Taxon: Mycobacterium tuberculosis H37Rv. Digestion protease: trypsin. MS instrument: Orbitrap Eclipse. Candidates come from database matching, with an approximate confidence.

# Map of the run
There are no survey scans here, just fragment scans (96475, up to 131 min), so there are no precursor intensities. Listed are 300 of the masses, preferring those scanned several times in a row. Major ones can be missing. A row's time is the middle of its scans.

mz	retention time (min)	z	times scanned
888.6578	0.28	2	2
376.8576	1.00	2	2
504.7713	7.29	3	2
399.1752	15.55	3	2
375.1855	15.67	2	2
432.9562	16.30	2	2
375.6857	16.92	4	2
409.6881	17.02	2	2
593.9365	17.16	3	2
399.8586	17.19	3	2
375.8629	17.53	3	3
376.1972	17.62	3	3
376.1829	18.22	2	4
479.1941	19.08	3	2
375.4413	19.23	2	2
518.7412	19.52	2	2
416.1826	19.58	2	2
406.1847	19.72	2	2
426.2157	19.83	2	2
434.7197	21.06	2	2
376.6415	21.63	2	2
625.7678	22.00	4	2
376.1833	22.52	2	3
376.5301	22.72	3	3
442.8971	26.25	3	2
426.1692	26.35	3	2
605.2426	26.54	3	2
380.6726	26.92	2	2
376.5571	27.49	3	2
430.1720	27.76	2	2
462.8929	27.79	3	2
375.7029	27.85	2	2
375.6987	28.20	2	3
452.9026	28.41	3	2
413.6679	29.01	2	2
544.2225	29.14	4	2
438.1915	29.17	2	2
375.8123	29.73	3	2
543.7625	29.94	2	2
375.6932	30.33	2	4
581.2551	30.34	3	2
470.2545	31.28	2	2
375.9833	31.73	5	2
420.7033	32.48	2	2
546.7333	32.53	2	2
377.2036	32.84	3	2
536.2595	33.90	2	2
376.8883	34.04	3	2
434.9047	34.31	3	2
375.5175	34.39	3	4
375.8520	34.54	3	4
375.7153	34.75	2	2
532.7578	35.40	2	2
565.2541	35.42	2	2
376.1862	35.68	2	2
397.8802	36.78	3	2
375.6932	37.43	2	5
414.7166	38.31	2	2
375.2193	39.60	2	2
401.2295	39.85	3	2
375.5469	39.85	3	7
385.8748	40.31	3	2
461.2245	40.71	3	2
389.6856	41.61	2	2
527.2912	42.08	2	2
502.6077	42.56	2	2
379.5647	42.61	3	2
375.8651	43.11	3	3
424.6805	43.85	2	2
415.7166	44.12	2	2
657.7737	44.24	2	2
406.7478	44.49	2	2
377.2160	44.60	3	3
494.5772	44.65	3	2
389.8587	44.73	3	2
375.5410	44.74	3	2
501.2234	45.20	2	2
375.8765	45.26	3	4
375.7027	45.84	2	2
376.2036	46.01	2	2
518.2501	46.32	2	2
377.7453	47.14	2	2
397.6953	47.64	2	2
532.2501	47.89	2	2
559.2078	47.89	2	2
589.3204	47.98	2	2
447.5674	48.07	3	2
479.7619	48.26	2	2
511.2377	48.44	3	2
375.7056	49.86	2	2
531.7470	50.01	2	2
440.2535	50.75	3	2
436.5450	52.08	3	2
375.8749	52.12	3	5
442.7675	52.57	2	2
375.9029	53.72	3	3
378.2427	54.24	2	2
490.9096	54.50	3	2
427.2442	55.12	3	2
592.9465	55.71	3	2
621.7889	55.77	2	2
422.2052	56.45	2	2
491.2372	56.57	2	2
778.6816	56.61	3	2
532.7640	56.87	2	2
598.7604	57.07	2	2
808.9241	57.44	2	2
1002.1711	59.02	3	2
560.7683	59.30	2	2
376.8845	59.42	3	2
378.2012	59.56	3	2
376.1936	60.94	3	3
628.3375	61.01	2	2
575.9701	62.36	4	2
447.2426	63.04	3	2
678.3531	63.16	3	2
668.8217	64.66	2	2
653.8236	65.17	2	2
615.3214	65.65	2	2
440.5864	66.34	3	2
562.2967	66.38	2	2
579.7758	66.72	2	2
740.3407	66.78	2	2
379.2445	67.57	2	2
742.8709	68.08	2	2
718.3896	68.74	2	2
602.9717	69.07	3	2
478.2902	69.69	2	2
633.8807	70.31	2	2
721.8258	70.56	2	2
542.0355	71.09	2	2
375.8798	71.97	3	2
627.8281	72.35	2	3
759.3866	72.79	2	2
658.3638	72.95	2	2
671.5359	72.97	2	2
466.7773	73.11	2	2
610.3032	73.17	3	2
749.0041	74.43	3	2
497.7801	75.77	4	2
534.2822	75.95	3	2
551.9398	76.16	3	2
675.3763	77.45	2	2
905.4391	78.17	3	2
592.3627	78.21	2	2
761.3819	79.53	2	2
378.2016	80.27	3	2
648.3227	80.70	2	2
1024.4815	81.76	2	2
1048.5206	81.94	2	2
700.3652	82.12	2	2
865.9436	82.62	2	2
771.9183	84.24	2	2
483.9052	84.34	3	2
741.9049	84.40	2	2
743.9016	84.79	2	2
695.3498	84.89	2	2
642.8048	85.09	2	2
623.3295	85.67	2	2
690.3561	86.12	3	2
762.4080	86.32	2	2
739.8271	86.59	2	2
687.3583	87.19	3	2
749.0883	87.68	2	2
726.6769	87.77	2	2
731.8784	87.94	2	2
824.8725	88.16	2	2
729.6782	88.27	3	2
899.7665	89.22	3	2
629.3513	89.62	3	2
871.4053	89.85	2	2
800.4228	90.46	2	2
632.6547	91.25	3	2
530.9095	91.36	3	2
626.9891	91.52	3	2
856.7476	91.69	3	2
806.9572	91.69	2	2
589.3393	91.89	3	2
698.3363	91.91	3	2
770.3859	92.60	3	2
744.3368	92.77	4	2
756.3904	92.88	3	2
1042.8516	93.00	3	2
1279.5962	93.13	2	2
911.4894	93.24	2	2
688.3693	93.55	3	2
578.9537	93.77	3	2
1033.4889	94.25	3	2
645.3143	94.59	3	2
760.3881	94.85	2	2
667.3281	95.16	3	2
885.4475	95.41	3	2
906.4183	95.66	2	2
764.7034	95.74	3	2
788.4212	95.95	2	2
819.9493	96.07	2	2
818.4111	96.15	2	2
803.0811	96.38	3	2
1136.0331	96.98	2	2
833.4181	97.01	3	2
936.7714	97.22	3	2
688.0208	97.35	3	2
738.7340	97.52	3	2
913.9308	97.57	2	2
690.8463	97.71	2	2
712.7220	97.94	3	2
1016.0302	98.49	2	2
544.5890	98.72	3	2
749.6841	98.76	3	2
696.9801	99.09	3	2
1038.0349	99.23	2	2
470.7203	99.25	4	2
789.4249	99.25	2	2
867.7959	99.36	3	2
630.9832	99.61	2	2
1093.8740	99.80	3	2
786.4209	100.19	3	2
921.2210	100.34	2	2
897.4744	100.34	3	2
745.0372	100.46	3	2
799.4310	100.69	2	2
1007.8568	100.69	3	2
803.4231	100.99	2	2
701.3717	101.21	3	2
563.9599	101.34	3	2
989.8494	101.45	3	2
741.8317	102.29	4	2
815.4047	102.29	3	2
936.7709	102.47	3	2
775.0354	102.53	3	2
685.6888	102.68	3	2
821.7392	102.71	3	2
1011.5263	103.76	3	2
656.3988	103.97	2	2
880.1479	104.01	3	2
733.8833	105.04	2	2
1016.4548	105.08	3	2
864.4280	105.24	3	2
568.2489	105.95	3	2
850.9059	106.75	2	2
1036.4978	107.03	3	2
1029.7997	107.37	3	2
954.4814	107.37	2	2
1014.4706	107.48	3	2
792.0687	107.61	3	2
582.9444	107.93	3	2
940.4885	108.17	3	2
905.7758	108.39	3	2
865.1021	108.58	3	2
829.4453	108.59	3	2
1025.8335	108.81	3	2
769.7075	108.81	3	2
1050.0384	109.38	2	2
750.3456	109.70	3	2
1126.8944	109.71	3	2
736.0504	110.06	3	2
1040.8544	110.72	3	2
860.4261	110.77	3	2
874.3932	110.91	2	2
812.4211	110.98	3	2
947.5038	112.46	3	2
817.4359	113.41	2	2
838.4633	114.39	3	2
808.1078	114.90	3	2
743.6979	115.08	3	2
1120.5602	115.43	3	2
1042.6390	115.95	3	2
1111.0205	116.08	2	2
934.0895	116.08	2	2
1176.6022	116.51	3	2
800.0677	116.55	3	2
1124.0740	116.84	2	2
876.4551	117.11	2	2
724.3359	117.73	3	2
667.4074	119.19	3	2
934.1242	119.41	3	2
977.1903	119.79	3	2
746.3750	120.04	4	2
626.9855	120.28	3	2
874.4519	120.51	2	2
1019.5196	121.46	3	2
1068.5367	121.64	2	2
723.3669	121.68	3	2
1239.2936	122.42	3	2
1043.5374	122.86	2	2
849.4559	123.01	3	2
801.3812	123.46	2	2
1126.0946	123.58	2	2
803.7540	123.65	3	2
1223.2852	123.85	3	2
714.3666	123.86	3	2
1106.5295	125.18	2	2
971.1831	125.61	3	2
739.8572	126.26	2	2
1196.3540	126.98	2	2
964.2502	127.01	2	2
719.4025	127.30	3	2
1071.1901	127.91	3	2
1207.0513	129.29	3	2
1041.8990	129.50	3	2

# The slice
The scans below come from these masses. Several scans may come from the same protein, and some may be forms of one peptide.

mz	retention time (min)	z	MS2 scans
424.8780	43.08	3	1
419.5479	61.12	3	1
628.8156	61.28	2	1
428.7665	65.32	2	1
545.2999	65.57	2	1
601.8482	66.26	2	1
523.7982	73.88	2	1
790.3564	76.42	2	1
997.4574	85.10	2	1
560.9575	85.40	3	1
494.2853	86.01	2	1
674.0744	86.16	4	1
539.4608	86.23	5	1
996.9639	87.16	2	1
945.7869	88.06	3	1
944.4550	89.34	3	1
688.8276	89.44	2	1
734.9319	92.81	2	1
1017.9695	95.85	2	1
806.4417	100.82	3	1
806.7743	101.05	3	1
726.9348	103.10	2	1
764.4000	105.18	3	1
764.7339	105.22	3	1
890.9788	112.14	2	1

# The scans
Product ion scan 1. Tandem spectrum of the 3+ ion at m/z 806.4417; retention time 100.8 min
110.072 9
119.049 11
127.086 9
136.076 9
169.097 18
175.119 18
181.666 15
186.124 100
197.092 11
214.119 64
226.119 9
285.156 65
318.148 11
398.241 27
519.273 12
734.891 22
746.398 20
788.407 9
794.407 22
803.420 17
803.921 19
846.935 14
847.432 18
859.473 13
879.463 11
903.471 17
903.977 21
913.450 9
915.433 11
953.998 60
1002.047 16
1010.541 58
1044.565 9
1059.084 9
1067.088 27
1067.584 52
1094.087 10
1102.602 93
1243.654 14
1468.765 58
Explained peaks:
  175.119 y1 +R
  519.273 y4 +ASW
  746.398 y6 +NL
  859.473 y7 +L
  1044.565 y9 +NA
  1243.654 y11 +AQ
  1468.765 y13 +PQ
  734.891 y13++
  803.420 y14++ +H
  846.935 y15++ +S
  903.471 y16++ +L
  953.998 y17++ +T
  1010.541 y18++ +I
  1067.088 y19++ +L
  1102.602 y20++ +A
  214.119 b2 +NV
  285.156 b3 +A
  398.241 b4 +L
  794.407 y14-H2O++
  1094.087 y20-NH3++
  197.092 b2-NH3
  186.124 a2
  226.119 PQ internal
  110.072 immonium H
  803.921 y14++ 13C
  847.432 y15++ 13C
  903.977 y16++ 13C
  1067.584 y19++ 13C
Candidate: NVALITLSHPQAQNALNLASWR (prob. 99%)

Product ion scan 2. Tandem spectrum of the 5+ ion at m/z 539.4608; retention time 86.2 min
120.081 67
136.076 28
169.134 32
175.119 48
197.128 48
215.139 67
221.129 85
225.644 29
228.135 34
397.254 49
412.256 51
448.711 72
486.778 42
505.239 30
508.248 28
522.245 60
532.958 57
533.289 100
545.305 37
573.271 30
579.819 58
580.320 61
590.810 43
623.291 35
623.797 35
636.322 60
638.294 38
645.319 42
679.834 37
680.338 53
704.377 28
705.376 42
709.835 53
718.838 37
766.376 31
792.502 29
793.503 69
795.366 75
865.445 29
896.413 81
Explained peaks:
  175.119 y1 +R
  225.644 y3++ +FK
  680.338 y5 +DD
  795.366 y6 +D
  896.413 y7 +T
  448.711 y7++
  522.245 y8++ +F
  645.319 b11++
  718.838 b12++ +M(+15.99)
  709.835 b12-H2O++
  766.376 b13-H2O++
  215.139 a2
  120.081 immonium F
Candidate: EIILLHHTDC(+57.02)GM(+15.99)LTFTDDDFKR (prob. 90%)

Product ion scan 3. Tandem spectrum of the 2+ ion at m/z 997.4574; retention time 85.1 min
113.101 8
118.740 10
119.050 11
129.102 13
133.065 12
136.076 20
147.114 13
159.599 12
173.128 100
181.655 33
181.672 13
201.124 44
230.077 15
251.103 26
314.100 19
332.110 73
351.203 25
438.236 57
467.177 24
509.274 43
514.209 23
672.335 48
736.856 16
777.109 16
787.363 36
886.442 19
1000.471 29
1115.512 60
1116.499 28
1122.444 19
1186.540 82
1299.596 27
Explained peaks:
  147.114 y1 +K
  351.203 y3 +GF
  438.236 y4 +S
  509.274 y5 +A
  672.335 y6 +Y
  787.363 y7 +D
  886.442 y8 +V
  1000.471 y9 +N
  1115.512 y10 +N(+0.98)
  1186.540 y11 +A
  201.124 b2 +TV
  129.102 y1-H2O
  514.209 b5-H2O
  173.128 a2
  230.077 N(+0.98)N internal
  314.100 TDD-H2O internal
  332.110 TDD internal
  136.076 immonium Y
Candidate: TVTDDYLAN(+0.98)NVDYASGFK (prob. 90%) / TVTDDYLANN(+0.98)VDYASGFK (prob. 5%)
These differ only in where the modification sits.

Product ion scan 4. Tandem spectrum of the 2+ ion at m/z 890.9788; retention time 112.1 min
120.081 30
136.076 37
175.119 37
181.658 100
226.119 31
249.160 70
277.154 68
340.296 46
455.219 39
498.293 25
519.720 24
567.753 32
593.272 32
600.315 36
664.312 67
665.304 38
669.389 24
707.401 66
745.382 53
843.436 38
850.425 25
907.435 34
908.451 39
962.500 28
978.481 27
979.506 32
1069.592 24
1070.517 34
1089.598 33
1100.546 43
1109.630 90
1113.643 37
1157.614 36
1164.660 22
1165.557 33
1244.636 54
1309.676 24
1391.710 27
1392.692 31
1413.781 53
Explained peaks:
  175.119 y1 +R
  745.382 y7
  1157.614 y11
  1244.636 y12 +S
  1391.710 y13 +F
  277.154 b2 +YL
  249.160 a2
  120.081 immonium F
  136.076 immonium Y
Candidate: YLLFSGELIGIEEAAR (prob. 90%)

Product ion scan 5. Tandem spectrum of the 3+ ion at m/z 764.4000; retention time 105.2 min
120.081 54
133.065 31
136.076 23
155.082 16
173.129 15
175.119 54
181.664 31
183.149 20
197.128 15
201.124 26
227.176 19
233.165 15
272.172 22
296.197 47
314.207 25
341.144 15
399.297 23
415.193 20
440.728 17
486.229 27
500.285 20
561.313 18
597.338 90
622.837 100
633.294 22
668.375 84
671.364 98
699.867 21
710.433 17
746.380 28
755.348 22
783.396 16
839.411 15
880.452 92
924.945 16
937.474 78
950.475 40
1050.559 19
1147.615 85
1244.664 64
Explained peaks:
  175.119 y1 +R
  500.285 y4 +PLD
  597.338 y5 +P
  668.375 y6 +A
  783.396 y7 +D
  880.452 y8 +P
  440.728 y8++
  937.474 y9 +G
  1050.559 y10 +L
  1147.615 y11 +P
  1244.664 y12 +P
  622.837 y12++
  671.364 y13++ +P
  699.867 y14++ +G
  415.193 b4
  486.229 b5 +A
  633.294 b6 +F
  746.380 b7 +L
  950.475 b9 +FG
  155.082 GP internal
  341.144 GPDA internal
  120.081 immonium F
Candidate: ASQQAFLFGPPPLGPDAPPLDR (prob. 99%)

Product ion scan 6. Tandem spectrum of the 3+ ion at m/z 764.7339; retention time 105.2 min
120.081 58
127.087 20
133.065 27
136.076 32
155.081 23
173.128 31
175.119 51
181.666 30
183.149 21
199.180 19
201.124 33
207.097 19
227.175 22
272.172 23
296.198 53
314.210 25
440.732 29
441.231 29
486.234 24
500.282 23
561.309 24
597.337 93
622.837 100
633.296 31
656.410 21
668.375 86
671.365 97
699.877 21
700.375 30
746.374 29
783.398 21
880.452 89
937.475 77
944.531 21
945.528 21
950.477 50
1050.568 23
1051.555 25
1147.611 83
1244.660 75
Explained peaks:
  175.119 y1 +R
  500.282 y4 +PLD
  597.337 y5 +P
  668.375 y6 +A
  783.398 y7 +D
  880.452 y8 +P
  440.732 y8++
  937.475 y9 +G
  1050.568 y10 +L
  1147.611 y11 +P
  1244.660 y12 +P
  622.837 y12++
  671.365 y13++ +P
  699.877 y14++ +G
  486.234 b5
  633.296 b6 +F
  746.374 b7 +L
  950.477 b9 +FG
  127.087 GP-CO internal
  155.081 GP internal
  120.081 immonium F
  441.231 y8++ 13C
  700.375 y14++ 13C
Candidate: ASQQAFLFGPPPLGPDAPPLDR as its M+1 isotope (prob. 99%)

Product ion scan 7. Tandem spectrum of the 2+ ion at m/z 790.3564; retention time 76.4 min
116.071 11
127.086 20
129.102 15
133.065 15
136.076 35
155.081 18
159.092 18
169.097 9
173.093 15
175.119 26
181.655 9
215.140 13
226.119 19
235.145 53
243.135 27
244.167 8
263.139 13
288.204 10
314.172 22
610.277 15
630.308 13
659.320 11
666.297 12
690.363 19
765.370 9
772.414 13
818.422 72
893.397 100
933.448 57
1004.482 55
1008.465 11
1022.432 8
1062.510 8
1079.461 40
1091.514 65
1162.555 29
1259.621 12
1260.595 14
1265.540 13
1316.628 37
Explained peaks:
  175.119 y1 +R
  610.277 y5
  893.397 y8 +PGE
  1022.432 y9 +E
  1079.461 y10 +G
  1265.540 y11 +W
  243.135 b2 +LE
  314.172 b3 +A
  215.140 a2
  159.092 immonium W
Candidate: LEAWGEPGEGAC(+57.02)FR as its M+1 isotope (prob. 99%)

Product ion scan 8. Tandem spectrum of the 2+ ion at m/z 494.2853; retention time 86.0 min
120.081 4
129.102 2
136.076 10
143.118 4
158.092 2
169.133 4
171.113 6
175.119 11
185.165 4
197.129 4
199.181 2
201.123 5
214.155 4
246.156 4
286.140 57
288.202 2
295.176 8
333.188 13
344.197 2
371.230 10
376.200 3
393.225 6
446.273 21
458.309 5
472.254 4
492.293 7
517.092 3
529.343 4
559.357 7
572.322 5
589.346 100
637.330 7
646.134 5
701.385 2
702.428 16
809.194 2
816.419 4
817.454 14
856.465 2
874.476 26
Explained peaks:
  175.119 y1 +R
  246.156 y2 +A
  393.225 y3 +F
  492.293 y4 +V
  589.346 y5 +P
  295.176 y5++
  702.428 y6 +L
  817.454 y7 +D
  874.476 y8 +G
  171.113 b2 +LG
  286.140 b3 +D
  158.092 y1-NH3
  376.200 y3-NH3
  572.322 y5-NH3
  856.465 y8-H2O
  143.118 a2
  169.133 PV-CO internal
  197.129 PV internal
  344.197 PVF internal
  120.081 immonium F
Candidate: LGDLPVFAR (prob. 99%)

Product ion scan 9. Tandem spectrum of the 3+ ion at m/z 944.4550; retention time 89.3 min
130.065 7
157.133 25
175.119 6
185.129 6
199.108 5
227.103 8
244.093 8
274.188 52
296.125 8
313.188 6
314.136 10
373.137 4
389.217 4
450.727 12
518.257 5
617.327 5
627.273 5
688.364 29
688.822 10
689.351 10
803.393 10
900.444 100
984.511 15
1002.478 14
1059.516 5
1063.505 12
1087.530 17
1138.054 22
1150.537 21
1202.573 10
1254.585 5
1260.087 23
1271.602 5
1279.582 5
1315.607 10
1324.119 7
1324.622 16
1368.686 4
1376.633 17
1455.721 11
Explained peaks:
  175.119 y1 +R
  274.188 y2 +V
  389.217 y3 +D
  518.257 y4 +E
  617.327 y5 +V
  688.364 y6 +A
  803.393 y7 +D
  900.444 y8 +P
  450.727 y8++
  1063.505 y9 +Y
  1150.537 y10 +S
  1279.582 y11 +E
  1376.633 y12 +P
  688.822 y12++
  1002.478 y17++
  1087.530 y19++ +GI
  1138.054 y20++ +T
  1202.573 y21++ +E
  1260.087 y22++ +D
  1324.119 y23++ +Q
  185.129 b2 +AI
  313.188 b3 +Q
  984.511 b9
  1368.686 b12 +PTW
  1455.721 b13 +S
  1315.607 y23-NH3++
  157.133 a2
  199.108 PT internal
  227.103 PE internal
  244.093 QD internal
  296.125 SPE-H2O internal
  314.136 SPE internal
  373.137 QDE internal
  1324.622 y23++ 13C
Candidate: AIQDETGIRPTWSPESYPDAVEDVR (prob. 99%)

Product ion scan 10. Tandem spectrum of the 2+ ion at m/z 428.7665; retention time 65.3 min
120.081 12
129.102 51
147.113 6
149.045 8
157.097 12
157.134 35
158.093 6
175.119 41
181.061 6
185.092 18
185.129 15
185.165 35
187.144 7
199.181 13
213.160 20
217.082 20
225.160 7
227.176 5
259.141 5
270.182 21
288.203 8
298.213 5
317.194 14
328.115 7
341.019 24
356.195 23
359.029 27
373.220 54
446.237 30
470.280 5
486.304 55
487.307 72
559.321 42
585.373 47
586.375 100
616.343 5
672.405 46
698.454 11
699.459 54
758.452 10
Explained peaks:
  175.119 y1 +R
  317.194 y3 +AA
  446.237 y4 +E
  559.321 y5 +L
  672.405 y6 +L
  185.129 b2 +AL
  298.213 b3 +L
  158.093 y1-NH3
  157.134 a2
Candidate: ALLLEAAR (prob. 85%) / ALILAAER (prob. 10%)
Another sequence also explains some of the peaks.
Probably co-isolated: GVIVIPTR (2+, m/z 427.78): b2 157.097, b3 270.182, y3 373.220, y4 486.304, y5 585.373, y6 698.454

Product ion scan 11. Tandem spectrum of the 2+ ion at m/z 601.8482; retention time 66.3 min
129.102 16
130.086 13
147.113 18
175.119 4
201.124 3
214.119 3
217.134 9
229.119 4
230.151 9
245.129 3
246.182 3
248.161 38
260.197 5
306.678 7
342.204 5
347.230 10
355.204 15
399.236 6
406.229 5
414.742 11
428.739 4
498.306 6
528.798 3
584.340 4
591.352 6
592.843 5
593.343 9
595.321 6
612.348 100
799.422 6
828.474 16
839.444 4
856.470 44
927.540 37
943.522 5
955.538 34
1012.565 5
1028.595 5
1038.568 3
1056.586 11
Explained peaks:
  147.113 y1 +K
  248.161 y2 +T
  347.230 y3 +V
  591.352 y5 +PF
  399.236 b3 +RIE
  498.306 b4 +V
  612.348 b5 +N
  306.678 b5++
  355.204 b6++ +P
  856.470 b7 +F
  428.739 b7++
  955.538 b8 +V
  1056.586 b9 +T
  528.798 b9++
  129.102 y1-H2O
  130.086 y1-NH3
  230.151 y2-H2O
  595.321 b5-NH3
  839.444 b7-NH3
  1038.568 b9-H2O
  828.474 a7
  927.540 a8
  1028.595 a9
  592.843 prec-H2O++
  201.124 VT internal
  214.119 VN internal
  217.134 PF-CO internal
  229.119 EV internal
  245.129 PF internal
  342.204 IEV internal
Candidate: RIEVNPFVTK (prob. 99%)

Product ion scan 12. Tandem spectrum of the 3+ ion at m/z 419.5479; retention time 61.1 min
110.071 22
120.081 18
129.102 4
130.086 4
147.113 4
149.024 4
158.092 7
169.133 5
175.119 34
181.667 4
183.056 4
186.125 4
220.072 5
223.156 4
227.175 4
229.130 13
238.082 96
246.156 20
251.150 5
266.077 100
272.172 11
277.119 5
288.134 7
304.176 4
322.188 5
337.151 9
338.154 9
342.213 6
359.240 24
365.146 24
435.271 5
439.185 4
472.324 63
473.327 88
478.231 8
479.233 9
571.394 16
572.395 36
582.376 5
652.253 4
Explained peaks:
  175.119 y1 +R
  246.156 y2 +A
  652.253 y5 +C(+57.02)MD
  251.150 b2 +HI
  322.188 b3 +A
  435.271 b4 +I
  158.092 y1-NH3
  229.130 y2-NH3
  304.176 b3-H2O
  223.156 a2
  110.071 immonium H
Candidate: HIAIVAC(+57.02)MDAR (prob. 99%)

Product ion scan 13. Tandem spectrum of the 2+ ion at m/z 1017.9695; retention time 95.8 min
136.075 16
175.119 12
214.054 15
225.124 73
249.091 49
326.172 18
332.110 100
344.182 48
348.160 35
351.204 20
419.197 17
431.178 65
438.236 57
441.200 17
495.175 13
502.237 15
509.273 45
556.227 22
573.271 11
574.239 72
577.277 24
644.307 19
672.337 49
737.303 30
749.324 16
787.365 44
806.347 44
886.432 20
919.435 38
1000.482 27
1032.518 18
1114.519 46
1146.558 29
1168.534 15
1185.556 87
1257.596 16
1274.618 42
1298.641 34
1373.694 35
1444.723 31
Against scan 3, this peptide measures about 41.02 Da heavier. The peaks in common include scan 3's y3, y4, y5, y6, y7, y8 and y9.
Explained peaks:
  351.204 y3 +GFK
  438.236 y4 +S
  509.273 y5 +A
  672.337 y6 +Y
  787.365 y7 +D
  886.432 y8 +V
  1000.482 y9 +N
  1114.519 y10 +N
  1185.556 y11 +A
  1298.641 y12 +L
  344.182 b3 +(+42.01)-TVT
  574.239 b5 +DD
  737.303 b6 +Y
  1168.534 y11-NH3
  225.124 b2-H2O
  326.172 b3-H2O
  441.200 b4-H2O
  556.227 b5-H2O
  332.110 TDD internal
  431.178 VTDD internal
  495.175 TDDY internal
  136.075 immonium Y
Candidate: (+42.01)-TVTDDYLANNVDYASGFK (prob. 99%)
Probably co-isolated: TM(+15.99)VATAAVQNLLGGDEAMAR (2+, m/z 1018.00): y1 175.119, b2 249.091, b3 348.160, b4 419.197, y5 577.277, y7 749.324, y8 806.347, y9 919.435, y10 1032.518, y11 1146.558, y12 1274.618, y13 1373.694, y14 1444.723

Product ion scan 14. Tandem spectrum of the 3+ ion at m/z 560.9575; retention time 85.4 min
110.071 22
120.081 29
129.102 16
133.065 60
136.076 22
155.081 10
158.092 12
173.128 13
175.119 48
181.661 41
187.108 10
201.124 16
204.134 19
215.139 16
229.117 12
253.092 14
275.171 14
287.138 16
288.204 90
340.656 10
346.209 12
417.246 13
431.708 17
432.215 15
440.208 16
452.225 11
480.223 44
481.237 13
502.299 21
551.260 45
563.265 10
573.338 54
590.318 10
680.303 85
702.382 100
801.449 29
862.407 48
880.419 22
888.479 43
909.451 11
Explained peaks:
  175.119 y1 +R
  288.204 y2 +L
  502.299 y4 +VD
  573.338 y5 +A
  702.382 y6 +E
  801.449 y7 +V
  888.479 y8 +S
  253.092 b2 +HD
  480.223 b5 +AGV
  551.260 b6 +A
  680.303 b7 +E
  340.656 b7++
  880.419 b9 +LS
  158.092 y1-NH3
  862.407 b9-H2O
  431.708 b9-H2O++
  481.237 b10-H2O++
  452.225 a5
  173.128 LS-CO internal
  187.108 SV internal
  201.124 LS internal
  229.117 VE internal
  110.071 immonium H
Candidate: HDAGVAELSVEAVDLR (prob. 99%)

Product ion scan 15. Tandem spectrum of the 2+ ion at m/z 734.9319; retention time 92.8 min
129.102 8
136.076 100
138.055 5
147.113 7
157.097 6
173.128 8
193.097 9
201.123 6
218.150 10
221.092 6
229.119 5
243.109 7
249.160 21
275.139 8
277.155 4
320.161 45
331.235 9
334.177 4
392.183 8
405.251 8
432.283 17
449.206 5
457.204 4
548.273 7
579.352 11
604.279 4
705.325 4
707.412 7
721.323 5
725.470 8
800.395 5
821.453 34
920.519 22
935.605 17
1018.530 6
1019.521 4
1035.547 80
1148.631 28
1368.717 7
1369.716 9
Explained peaks:
  725.470 y7
  935.605 y9 +PI
Candidate: ALTTM(+15.99)PIPVIAAVR (prob. 60%) / another sequence or form (prob. 40%)
Probably co-isolated: VGYIDVNQFTLAK (2+, m/z 734.40): y1 147.113, b2 157.097, y2 218.150, b3 320.161, y3 331.235, y4 432.283, b5 548.273, y5 579.352, y6 707.412, y7 821.453, y8 920.519, y9 1035.547, y10 1148.631, y12 1368.717

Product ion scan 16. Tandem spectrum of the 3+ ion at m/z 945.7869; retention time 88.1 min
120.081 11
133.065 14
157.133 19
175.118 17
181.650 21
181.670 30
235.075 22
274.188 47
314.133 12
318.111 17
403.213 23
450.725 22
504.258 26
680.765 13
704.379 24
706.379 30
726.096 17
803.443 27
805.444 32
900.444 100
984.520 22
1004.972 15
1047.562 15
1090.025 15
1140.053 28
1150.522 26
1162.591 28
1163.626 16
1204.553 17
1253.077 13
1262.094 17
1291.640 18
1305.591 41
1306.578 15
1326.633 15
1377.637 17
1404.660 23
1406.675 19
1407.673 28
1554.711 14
Explained peaks:
  175.118 y1 +R
  274.188 y2 +V
  900.444 y8
  450.725 y8++
  1150.522 y10 +SY
  1140.053 y20++
  1204.553 y21++ +E
  1262.094 y22++ +D
  984.520 b9
  1253.077 y22-H2O++
  157.133 a2
  314.133 SPE internal
Candidate: AIQDETGIRPTW(+3.99)SPESYPDAVEDVR (prob. 35%) / another sequence or form (prob. 65%)

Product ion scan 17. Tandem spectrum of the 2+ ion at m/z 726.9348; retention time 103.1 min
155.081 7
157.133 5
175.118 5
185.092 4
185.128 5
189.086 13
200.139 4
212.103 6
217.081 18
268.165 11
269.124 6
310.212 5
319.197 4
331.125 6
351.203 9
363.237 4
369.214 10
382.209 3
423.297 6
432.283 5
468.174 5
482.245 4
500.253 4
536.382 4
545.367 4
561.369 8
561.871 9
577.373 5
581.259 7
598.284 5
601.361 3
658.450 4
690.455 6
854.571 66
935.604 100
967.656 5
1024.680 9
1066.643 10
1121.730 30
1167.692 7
Explained peaks:
  319.197 y3 +TAK
  432.283 y4 +L
  545.367 y5 +L
  658.450 y6 +L
  854.571 y8 +PV
  967.656 y9 +L
  1024.680 y10 +G
  1121.730 y11 +P
  561.369 y11++
  217.081 b2 +SE
  331.125 b3 +N
  598.284 b6 +PGL
  200.139 y2-H2O
  468.174 b5-NH3
  581.259 b6-NH3
  189.086 a2
  155.081 PG internal
  212.103 NP internal
  268.165 PGL internal
  269.124 NPG internal
  310.212 LPV internal
  382.209 NPGL internal
  423.297 LPVL internal
  536.382 PVLLL internal
  577.373 PGLPVL internal
  561.871 y11++ 13C
Candidate: SENPGLPVLLLTAK as its M+1 isotope (prob. 90%)

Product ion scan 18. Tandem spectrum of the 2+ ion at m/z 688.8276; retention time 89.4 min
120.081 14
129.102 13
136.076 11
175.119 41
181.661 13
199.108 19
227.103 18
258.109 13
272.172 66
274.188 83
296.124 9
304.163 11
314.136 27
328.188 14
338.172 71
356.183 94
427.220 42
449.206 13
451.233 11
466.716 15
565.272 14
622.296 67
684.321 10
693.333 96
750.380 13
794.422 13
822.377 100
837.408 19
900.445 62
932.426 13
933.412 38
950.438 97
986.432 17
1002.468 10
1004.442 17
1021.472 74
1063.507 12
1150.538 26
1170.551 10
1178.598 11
Against scan 9, the neutral mass is about 1454.70 Da lighter. The peaks in common include that scan's y1, y2, y8, y9 and y10.
Explained peaks:
  175.119 y1 +R
  274.188 y2 +V
  900.445 y8
  1063.507 y9 +Y
  1150.538 y10 +S
  227.103 b2 +PE
  314.136 b3 +S
  296.124 b3-H2O
  199.108 a2
  136.076 immonium Y
Candidate: PESYPDAVEDVR (prob. 65%) / another sequence or form (prob. 35%)

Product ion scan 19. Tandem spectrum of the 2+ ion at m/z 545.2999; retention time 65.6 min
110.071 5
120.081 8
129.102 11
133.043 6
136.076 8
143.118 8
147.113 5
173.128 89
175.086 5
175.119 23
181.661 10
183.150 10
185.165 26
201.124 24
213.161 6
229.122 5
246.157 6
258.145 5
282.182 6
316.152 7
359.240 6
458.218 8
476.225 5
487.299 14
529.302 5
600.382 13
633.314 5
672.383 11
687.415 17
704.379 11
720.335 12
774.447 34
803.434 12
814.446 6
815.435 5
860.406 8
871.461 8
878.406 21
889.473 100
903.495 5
Explained peaks:
  175.119 y1 +R
  246.157 y2 +A
  359.240 y3 +L
  487.299 y4 +Q
  600.382 y5 +L
  687.415 y6 +S
  774.447 y7 +S
  889.473 y8 +D
  201.124 b2 +SL
  316.152 b3 +D
  871.461 y8-H2O
  173.128 a2
Candidate: SLDSSLQLAR (prob. 99%)

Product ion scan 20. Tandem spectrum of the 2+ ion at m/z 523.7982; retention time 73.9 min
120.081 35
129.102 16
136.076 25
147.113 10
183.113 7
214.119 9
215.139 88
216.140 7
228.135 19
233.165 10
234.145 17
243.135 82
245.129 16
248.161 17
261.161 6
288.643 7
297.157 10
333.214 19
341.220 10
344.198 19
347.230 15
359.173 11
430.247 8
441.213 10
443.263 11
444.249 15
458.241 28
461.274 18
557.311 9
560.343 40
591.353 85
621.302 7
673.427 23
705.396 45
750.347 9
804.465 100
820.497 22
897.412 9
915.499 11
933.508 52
Compared with scan 11, this peptide measures about 156.10 Da lighter. The peaks in common include scan 11's y1, y2, y3 and y5. Shifted by that mass: scan 11's b3 to 243.135 (b2 here).
Explained peaks:
  147.113 y1 +K
  248.161 y2 +T
  347.230 y3 +V
  591.353 y5 +PF
  705.396 y6 +N
  804.465 y7 +V
  933.508 y8 +E
  243.135 b2 +IE
  129.102 y1-H2O
  344.198 y6-H2O++
  915.499 y8-H2O
  215.139 a2
  214.119 VN internal
  245.129 PF internal
  359.173 NPF internal
  120.081 immonium F
Candidate: IEVNPFVTK (prob. 99%)
Probably co-isolated: TKNNYEFLVQVSK (3+, m/z 523.95): y2 234.145, y3 333.214, b4 458.241, y4 461.274, y5 560.343, b5 621.302, y6 673.427, b6 750.347, y7 820.497, b7 897.412

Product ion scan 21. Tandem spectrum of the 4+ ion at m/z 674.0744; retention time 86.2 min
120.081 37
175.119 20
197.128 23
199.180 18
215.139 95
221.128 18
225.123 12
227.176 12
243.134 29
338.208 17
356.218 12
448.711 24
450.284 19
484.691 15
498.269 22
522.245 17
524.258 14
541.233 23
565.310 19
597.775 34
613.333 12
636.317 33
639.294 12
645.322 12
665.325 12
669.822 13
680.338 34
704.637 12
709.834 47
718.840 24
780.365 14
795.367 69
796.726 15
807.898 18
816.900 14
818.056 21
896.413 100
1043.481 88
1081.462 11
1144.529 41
The same neutral mass as scan 2, in a different charge state and at about the same time. The peaks in common include that scan's b11++, b12++, y1, y5, y6, y7, y7++ and y8++.
Explained peaks:
  175.119 y1 +R
  450.284 y3 +FK
  565.310 y4 +D
  680.338 y5 +D
  795.367 y6 +D
  896.413 y7 +T
  448.711 y7++
  1043.481 y8 +F
  522.245 y8++
  1144.529 y9 +T
  541.233 y13+++
  704.637 y17+++
  243.134 b2 +EI
  356.218 b3 +I
  645.322 b11++
  718.840 b12++ +M(+15.99)
  225.123 b2-H2O
  338.208 b3-H2O
  636.317 b11-H2O++
  709.834 b12-H2O++
  816.900 b14-H2O++
  215.139 a2
  669.822 prec-NH3++++
  199.180 II-CO internal
  227.176 II internal
  120.081 immonium F
Candidate: EIILLHHTDC(+57.02)GM(+15.99)LTFTDDDFKR (prob. 99%)

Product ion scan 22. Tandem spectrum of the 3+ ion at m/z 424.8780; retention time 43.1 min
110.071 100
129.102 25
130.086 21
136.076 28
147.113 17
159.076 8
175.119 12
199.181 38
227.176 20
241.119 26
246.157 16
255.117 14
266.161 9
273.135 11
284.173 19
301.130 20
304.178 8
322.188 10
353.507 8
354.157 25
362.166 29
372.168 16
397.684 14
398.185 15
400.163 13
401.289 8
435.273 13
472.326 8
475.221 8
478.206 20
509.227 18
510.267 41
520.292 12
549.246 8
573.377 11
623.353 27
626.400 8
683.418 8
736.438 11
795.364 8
Compared with scan 12, the neutral mass is about 15.99 Da heavier. Shared peaks include scan 12's b3, b4, y1 and y2.
Explained peaks:
  175.119 y1 +R
  246.157 y2 +A
  322.188 b3 +HIA
  435.273 b4 +I
  304.178 b3-H2O
  110.071 immonium H
Candidate: HIAIVAC(+57.02)M(+15.99)DAR (prob. 90%)

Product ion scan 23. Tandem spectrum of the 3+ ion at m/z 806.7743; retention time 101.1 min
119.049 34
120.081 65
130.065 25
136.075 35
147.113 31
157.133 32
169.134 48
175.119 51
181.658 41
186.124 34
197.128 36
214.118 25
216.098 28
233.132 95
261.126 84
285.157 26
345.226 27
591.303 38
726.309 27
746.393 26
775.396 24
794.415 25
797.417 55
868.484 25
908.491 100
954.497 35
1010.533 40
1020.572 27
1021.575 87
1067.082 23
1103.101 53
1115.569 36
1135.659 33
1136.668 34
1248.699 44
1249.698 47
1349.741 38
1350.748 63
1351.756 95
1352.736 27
Explained peaks:
  175.119 y1 +R
  746.393 y6
  1010.533 y18++
  1067.082 y19++ +L
  214.118 b2 +NV
  285.157 b3 +A
  794.415 y14-H2O++
  186.124 a2
Candidate: NVALITLSHPQAQNALNLASWR as its M+1 isotope (prob. 60%) / another sequence or form (prob. 40%)

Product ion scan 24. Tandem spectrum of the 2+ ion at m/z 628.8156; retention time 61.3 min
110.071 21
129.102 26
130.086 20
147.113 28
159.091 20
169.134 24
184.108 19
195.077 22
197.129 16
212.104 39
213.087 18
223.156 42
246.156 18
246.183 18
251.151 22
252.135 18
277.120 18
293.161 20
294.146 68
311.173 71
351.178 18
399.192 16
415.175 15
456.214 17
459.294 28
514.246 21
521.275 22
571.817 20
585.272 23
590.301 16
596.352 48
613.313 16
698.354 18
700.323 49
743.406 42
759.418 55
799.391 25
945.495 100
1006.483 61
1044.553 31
Explained peaks:
  246.156 y2 +AR
  1006.483 y9
  251.151 b2 +HI
  223.156 a2
  110.071 immonium H
Candidate: HIAIVAC(+57.02)MDAR (prob. 45%) / ASSAELIGYAM(+15.99)K (prob. 15%) / another sequence or form (prob. 40%)
Another sequence also explains some of the peaks.
Probably co-isolated: NPVWYHNVVK (2+, m/z 628.33): y1 147.113, b2 212.104, y2 246.183, b3 311.173, y4 459.294, y5 596.352, y6 759.418, y7 945.495

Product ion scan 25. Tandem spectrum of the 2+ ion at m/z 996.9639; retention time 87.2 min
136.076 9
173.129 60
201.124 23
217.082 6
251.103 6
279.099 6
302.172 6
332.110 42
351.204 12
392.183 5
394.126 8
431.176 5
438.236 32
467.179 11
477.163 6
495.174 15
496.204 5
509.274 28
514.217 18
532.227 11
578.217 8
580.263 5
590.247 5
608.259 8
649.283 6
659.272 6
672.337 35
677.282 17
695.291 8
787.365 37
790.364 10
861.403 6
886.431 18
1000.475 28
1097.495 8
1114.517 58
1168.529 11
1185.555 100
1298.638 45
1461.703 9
Relative to scan 3, this peptide measures about 0.99 Da lighter. Shared peaks include that scan's b2, y3, y4, y5, y6, y7, y8 and y9. Moved by the same mass: scan 3's y10 to 1114.517, y11 to 1185.555.
Explained peaks:
  351.204 y3 +GFK
  438.236 y4 +S
  509.274 y5 +A
  672.337 y6 +Y
  787.365 y7 +D
  886.431 y8 +V
  1000.475 y9 +N
  1114.517 y10 +N
  1185.555 y11 +A
  1298.638 y12 +L
  1461.703 y13 +Y
  201.124 b2 +TV
  302.172 b3 +T
  532.227 b5 +DD
  695.291 b6 +Y
  1097.495 y10-NH3
  1168.529 y11-NH3
  514.217 b5-H2O
  677.282 b6-H2O
  790.364 b7-H2O
  861.403 b8-H2O
  173.129 a2
  217.082 TD internal
  251.103 DY-CO internal
  279.099 DY internal
  332.110 TDD internal
  392.183 DYL internal
  394.126 DDY internal
  431.176 VTDD internal
  495.174 TDDY internal
  136.076 immonium Y
Candidate: TVTDDYLANNVDYASGFK (prob. 99%)

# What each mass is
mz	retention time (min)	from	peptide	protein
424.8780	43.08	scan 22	HIAIVAC(+57.02)M(+15.99)DAR	mtcA1
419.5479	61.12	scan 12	HIAIVAC(+57.02)MDAR	mtcA1
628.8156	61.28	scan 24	HIAIVAC(+57.02)MDAR (only a guess)	mtcA1, if the peptide is right
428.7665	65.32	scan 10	ALLLEAAR	Possible transcriptional regulatory protein (Probably TetR-family) (P95103)
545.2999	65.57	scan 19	SLDSSLQLAR	mtrB
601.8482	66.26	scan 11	RIEVNPFVTK	mtcA1
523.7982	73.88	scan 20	IEVNPFVTK	mtcA1
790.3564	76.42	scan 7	LEAWGEPGEGAC(+57.02)FR as its M+1 isotope	mtrB
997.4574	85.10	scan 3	TVTDDYLAN(+0.98)NVDYASGFK (site uncertain)	mtcA1
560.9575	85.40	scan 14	HDAGVAELSVEAVDLR	mtrB
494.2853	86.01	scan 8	LGDLPVFAR	Possible transcriptional regulatory protein (Probably TetR-family) (P95103)
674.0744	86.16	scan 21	EIILLHHTDC(+57.02)GM(+15.99)LTFTDDDFKR	mtcA1
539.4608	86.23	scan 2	EIILLHHTDC(+57.02)GM(+15.99)LTFTDDDFKR	mtcA1
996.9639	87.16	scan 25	TVTDDYLANNVDYASGFK	mtcA1
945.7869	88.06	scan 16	AIQDETGIRPTW(+3.99)SPESYPDAVEDVR (only a guess)	mtcA1, if the peptide is right
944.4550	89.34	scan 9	AIQDETGIRPTWSPESYPDAVEDVR	mtcA1
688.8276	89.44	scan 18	PESYPDAVEDVR (uncertain)	mtcA1, if the peptide is right
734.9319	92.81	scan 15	ALTTM(+15.99)PIPVIAAVR (uncertain)	echA18, if the peptide is right
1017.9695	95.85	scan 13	(+42.01)-TVTDDYLANNVDYASGFK	mtcA1
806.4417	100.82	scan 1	NVALITLSHPQAQNALNLASWR	echA18
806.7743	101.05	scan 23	NVALITLSHPQAQNALNLASWR as its M+1 isotope (uncertain)	echA18, if the peptide is right
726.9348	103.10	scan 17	SENPGLPVLLLTAK as its M+1 isotope	tcrX
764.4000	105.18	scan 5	ASQQAFLFGPPPLGPDAPPLDR	Possible transcriptional regulatory protein (Probably TetR-family) (P95103)
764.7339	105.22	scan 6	ASQQAFLFGPPPLGPDAPPLDR as its M+1 isotope	Possible transcriptional regulatory protein (Probably TetR-family) (P95103)
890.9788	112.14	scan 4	YLLFSGELIGIEEAAR	echA18

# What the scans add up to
- Scans 1 and 4: 2 peptides of Probable enoyl-CoA hydratase EchA18 (Enoyl hydrase) (Unsaturated acyl-CoA hydratase) (Crotonase) (echA18, O50402). These scans cover residues 48-69 and 197-212 of its 213 residues. Scans 15 and 23 may belong here too.
- Scans 2, 3, 9, 11, 12, 13, 20, 21, 22 and 25: 6 peptides of Beta-carbonic anhydrase 1 (mtcA1, P9WPJ7). These scans cover residues 2-19, 29-39, 82-128 and 133-142 of its 163 residues. Scans 16, 18 and 24 may belong here too.
- Scans 5, 6, 8 and 10: 3 peptides of Possible transcriptional regulatory protein (Probably TetR-family) (Rv3055, P95103). These scans cover residues 7-15, 30-37 and 85-106 of its 204 residues.
- Scans 7, 14 and 19: 3 peptides of Sensor histidine kinase MtrB (mtrB, P9WGK9). These scans cover residues 99-108, 359-374 and 499-512 of its 567 residues.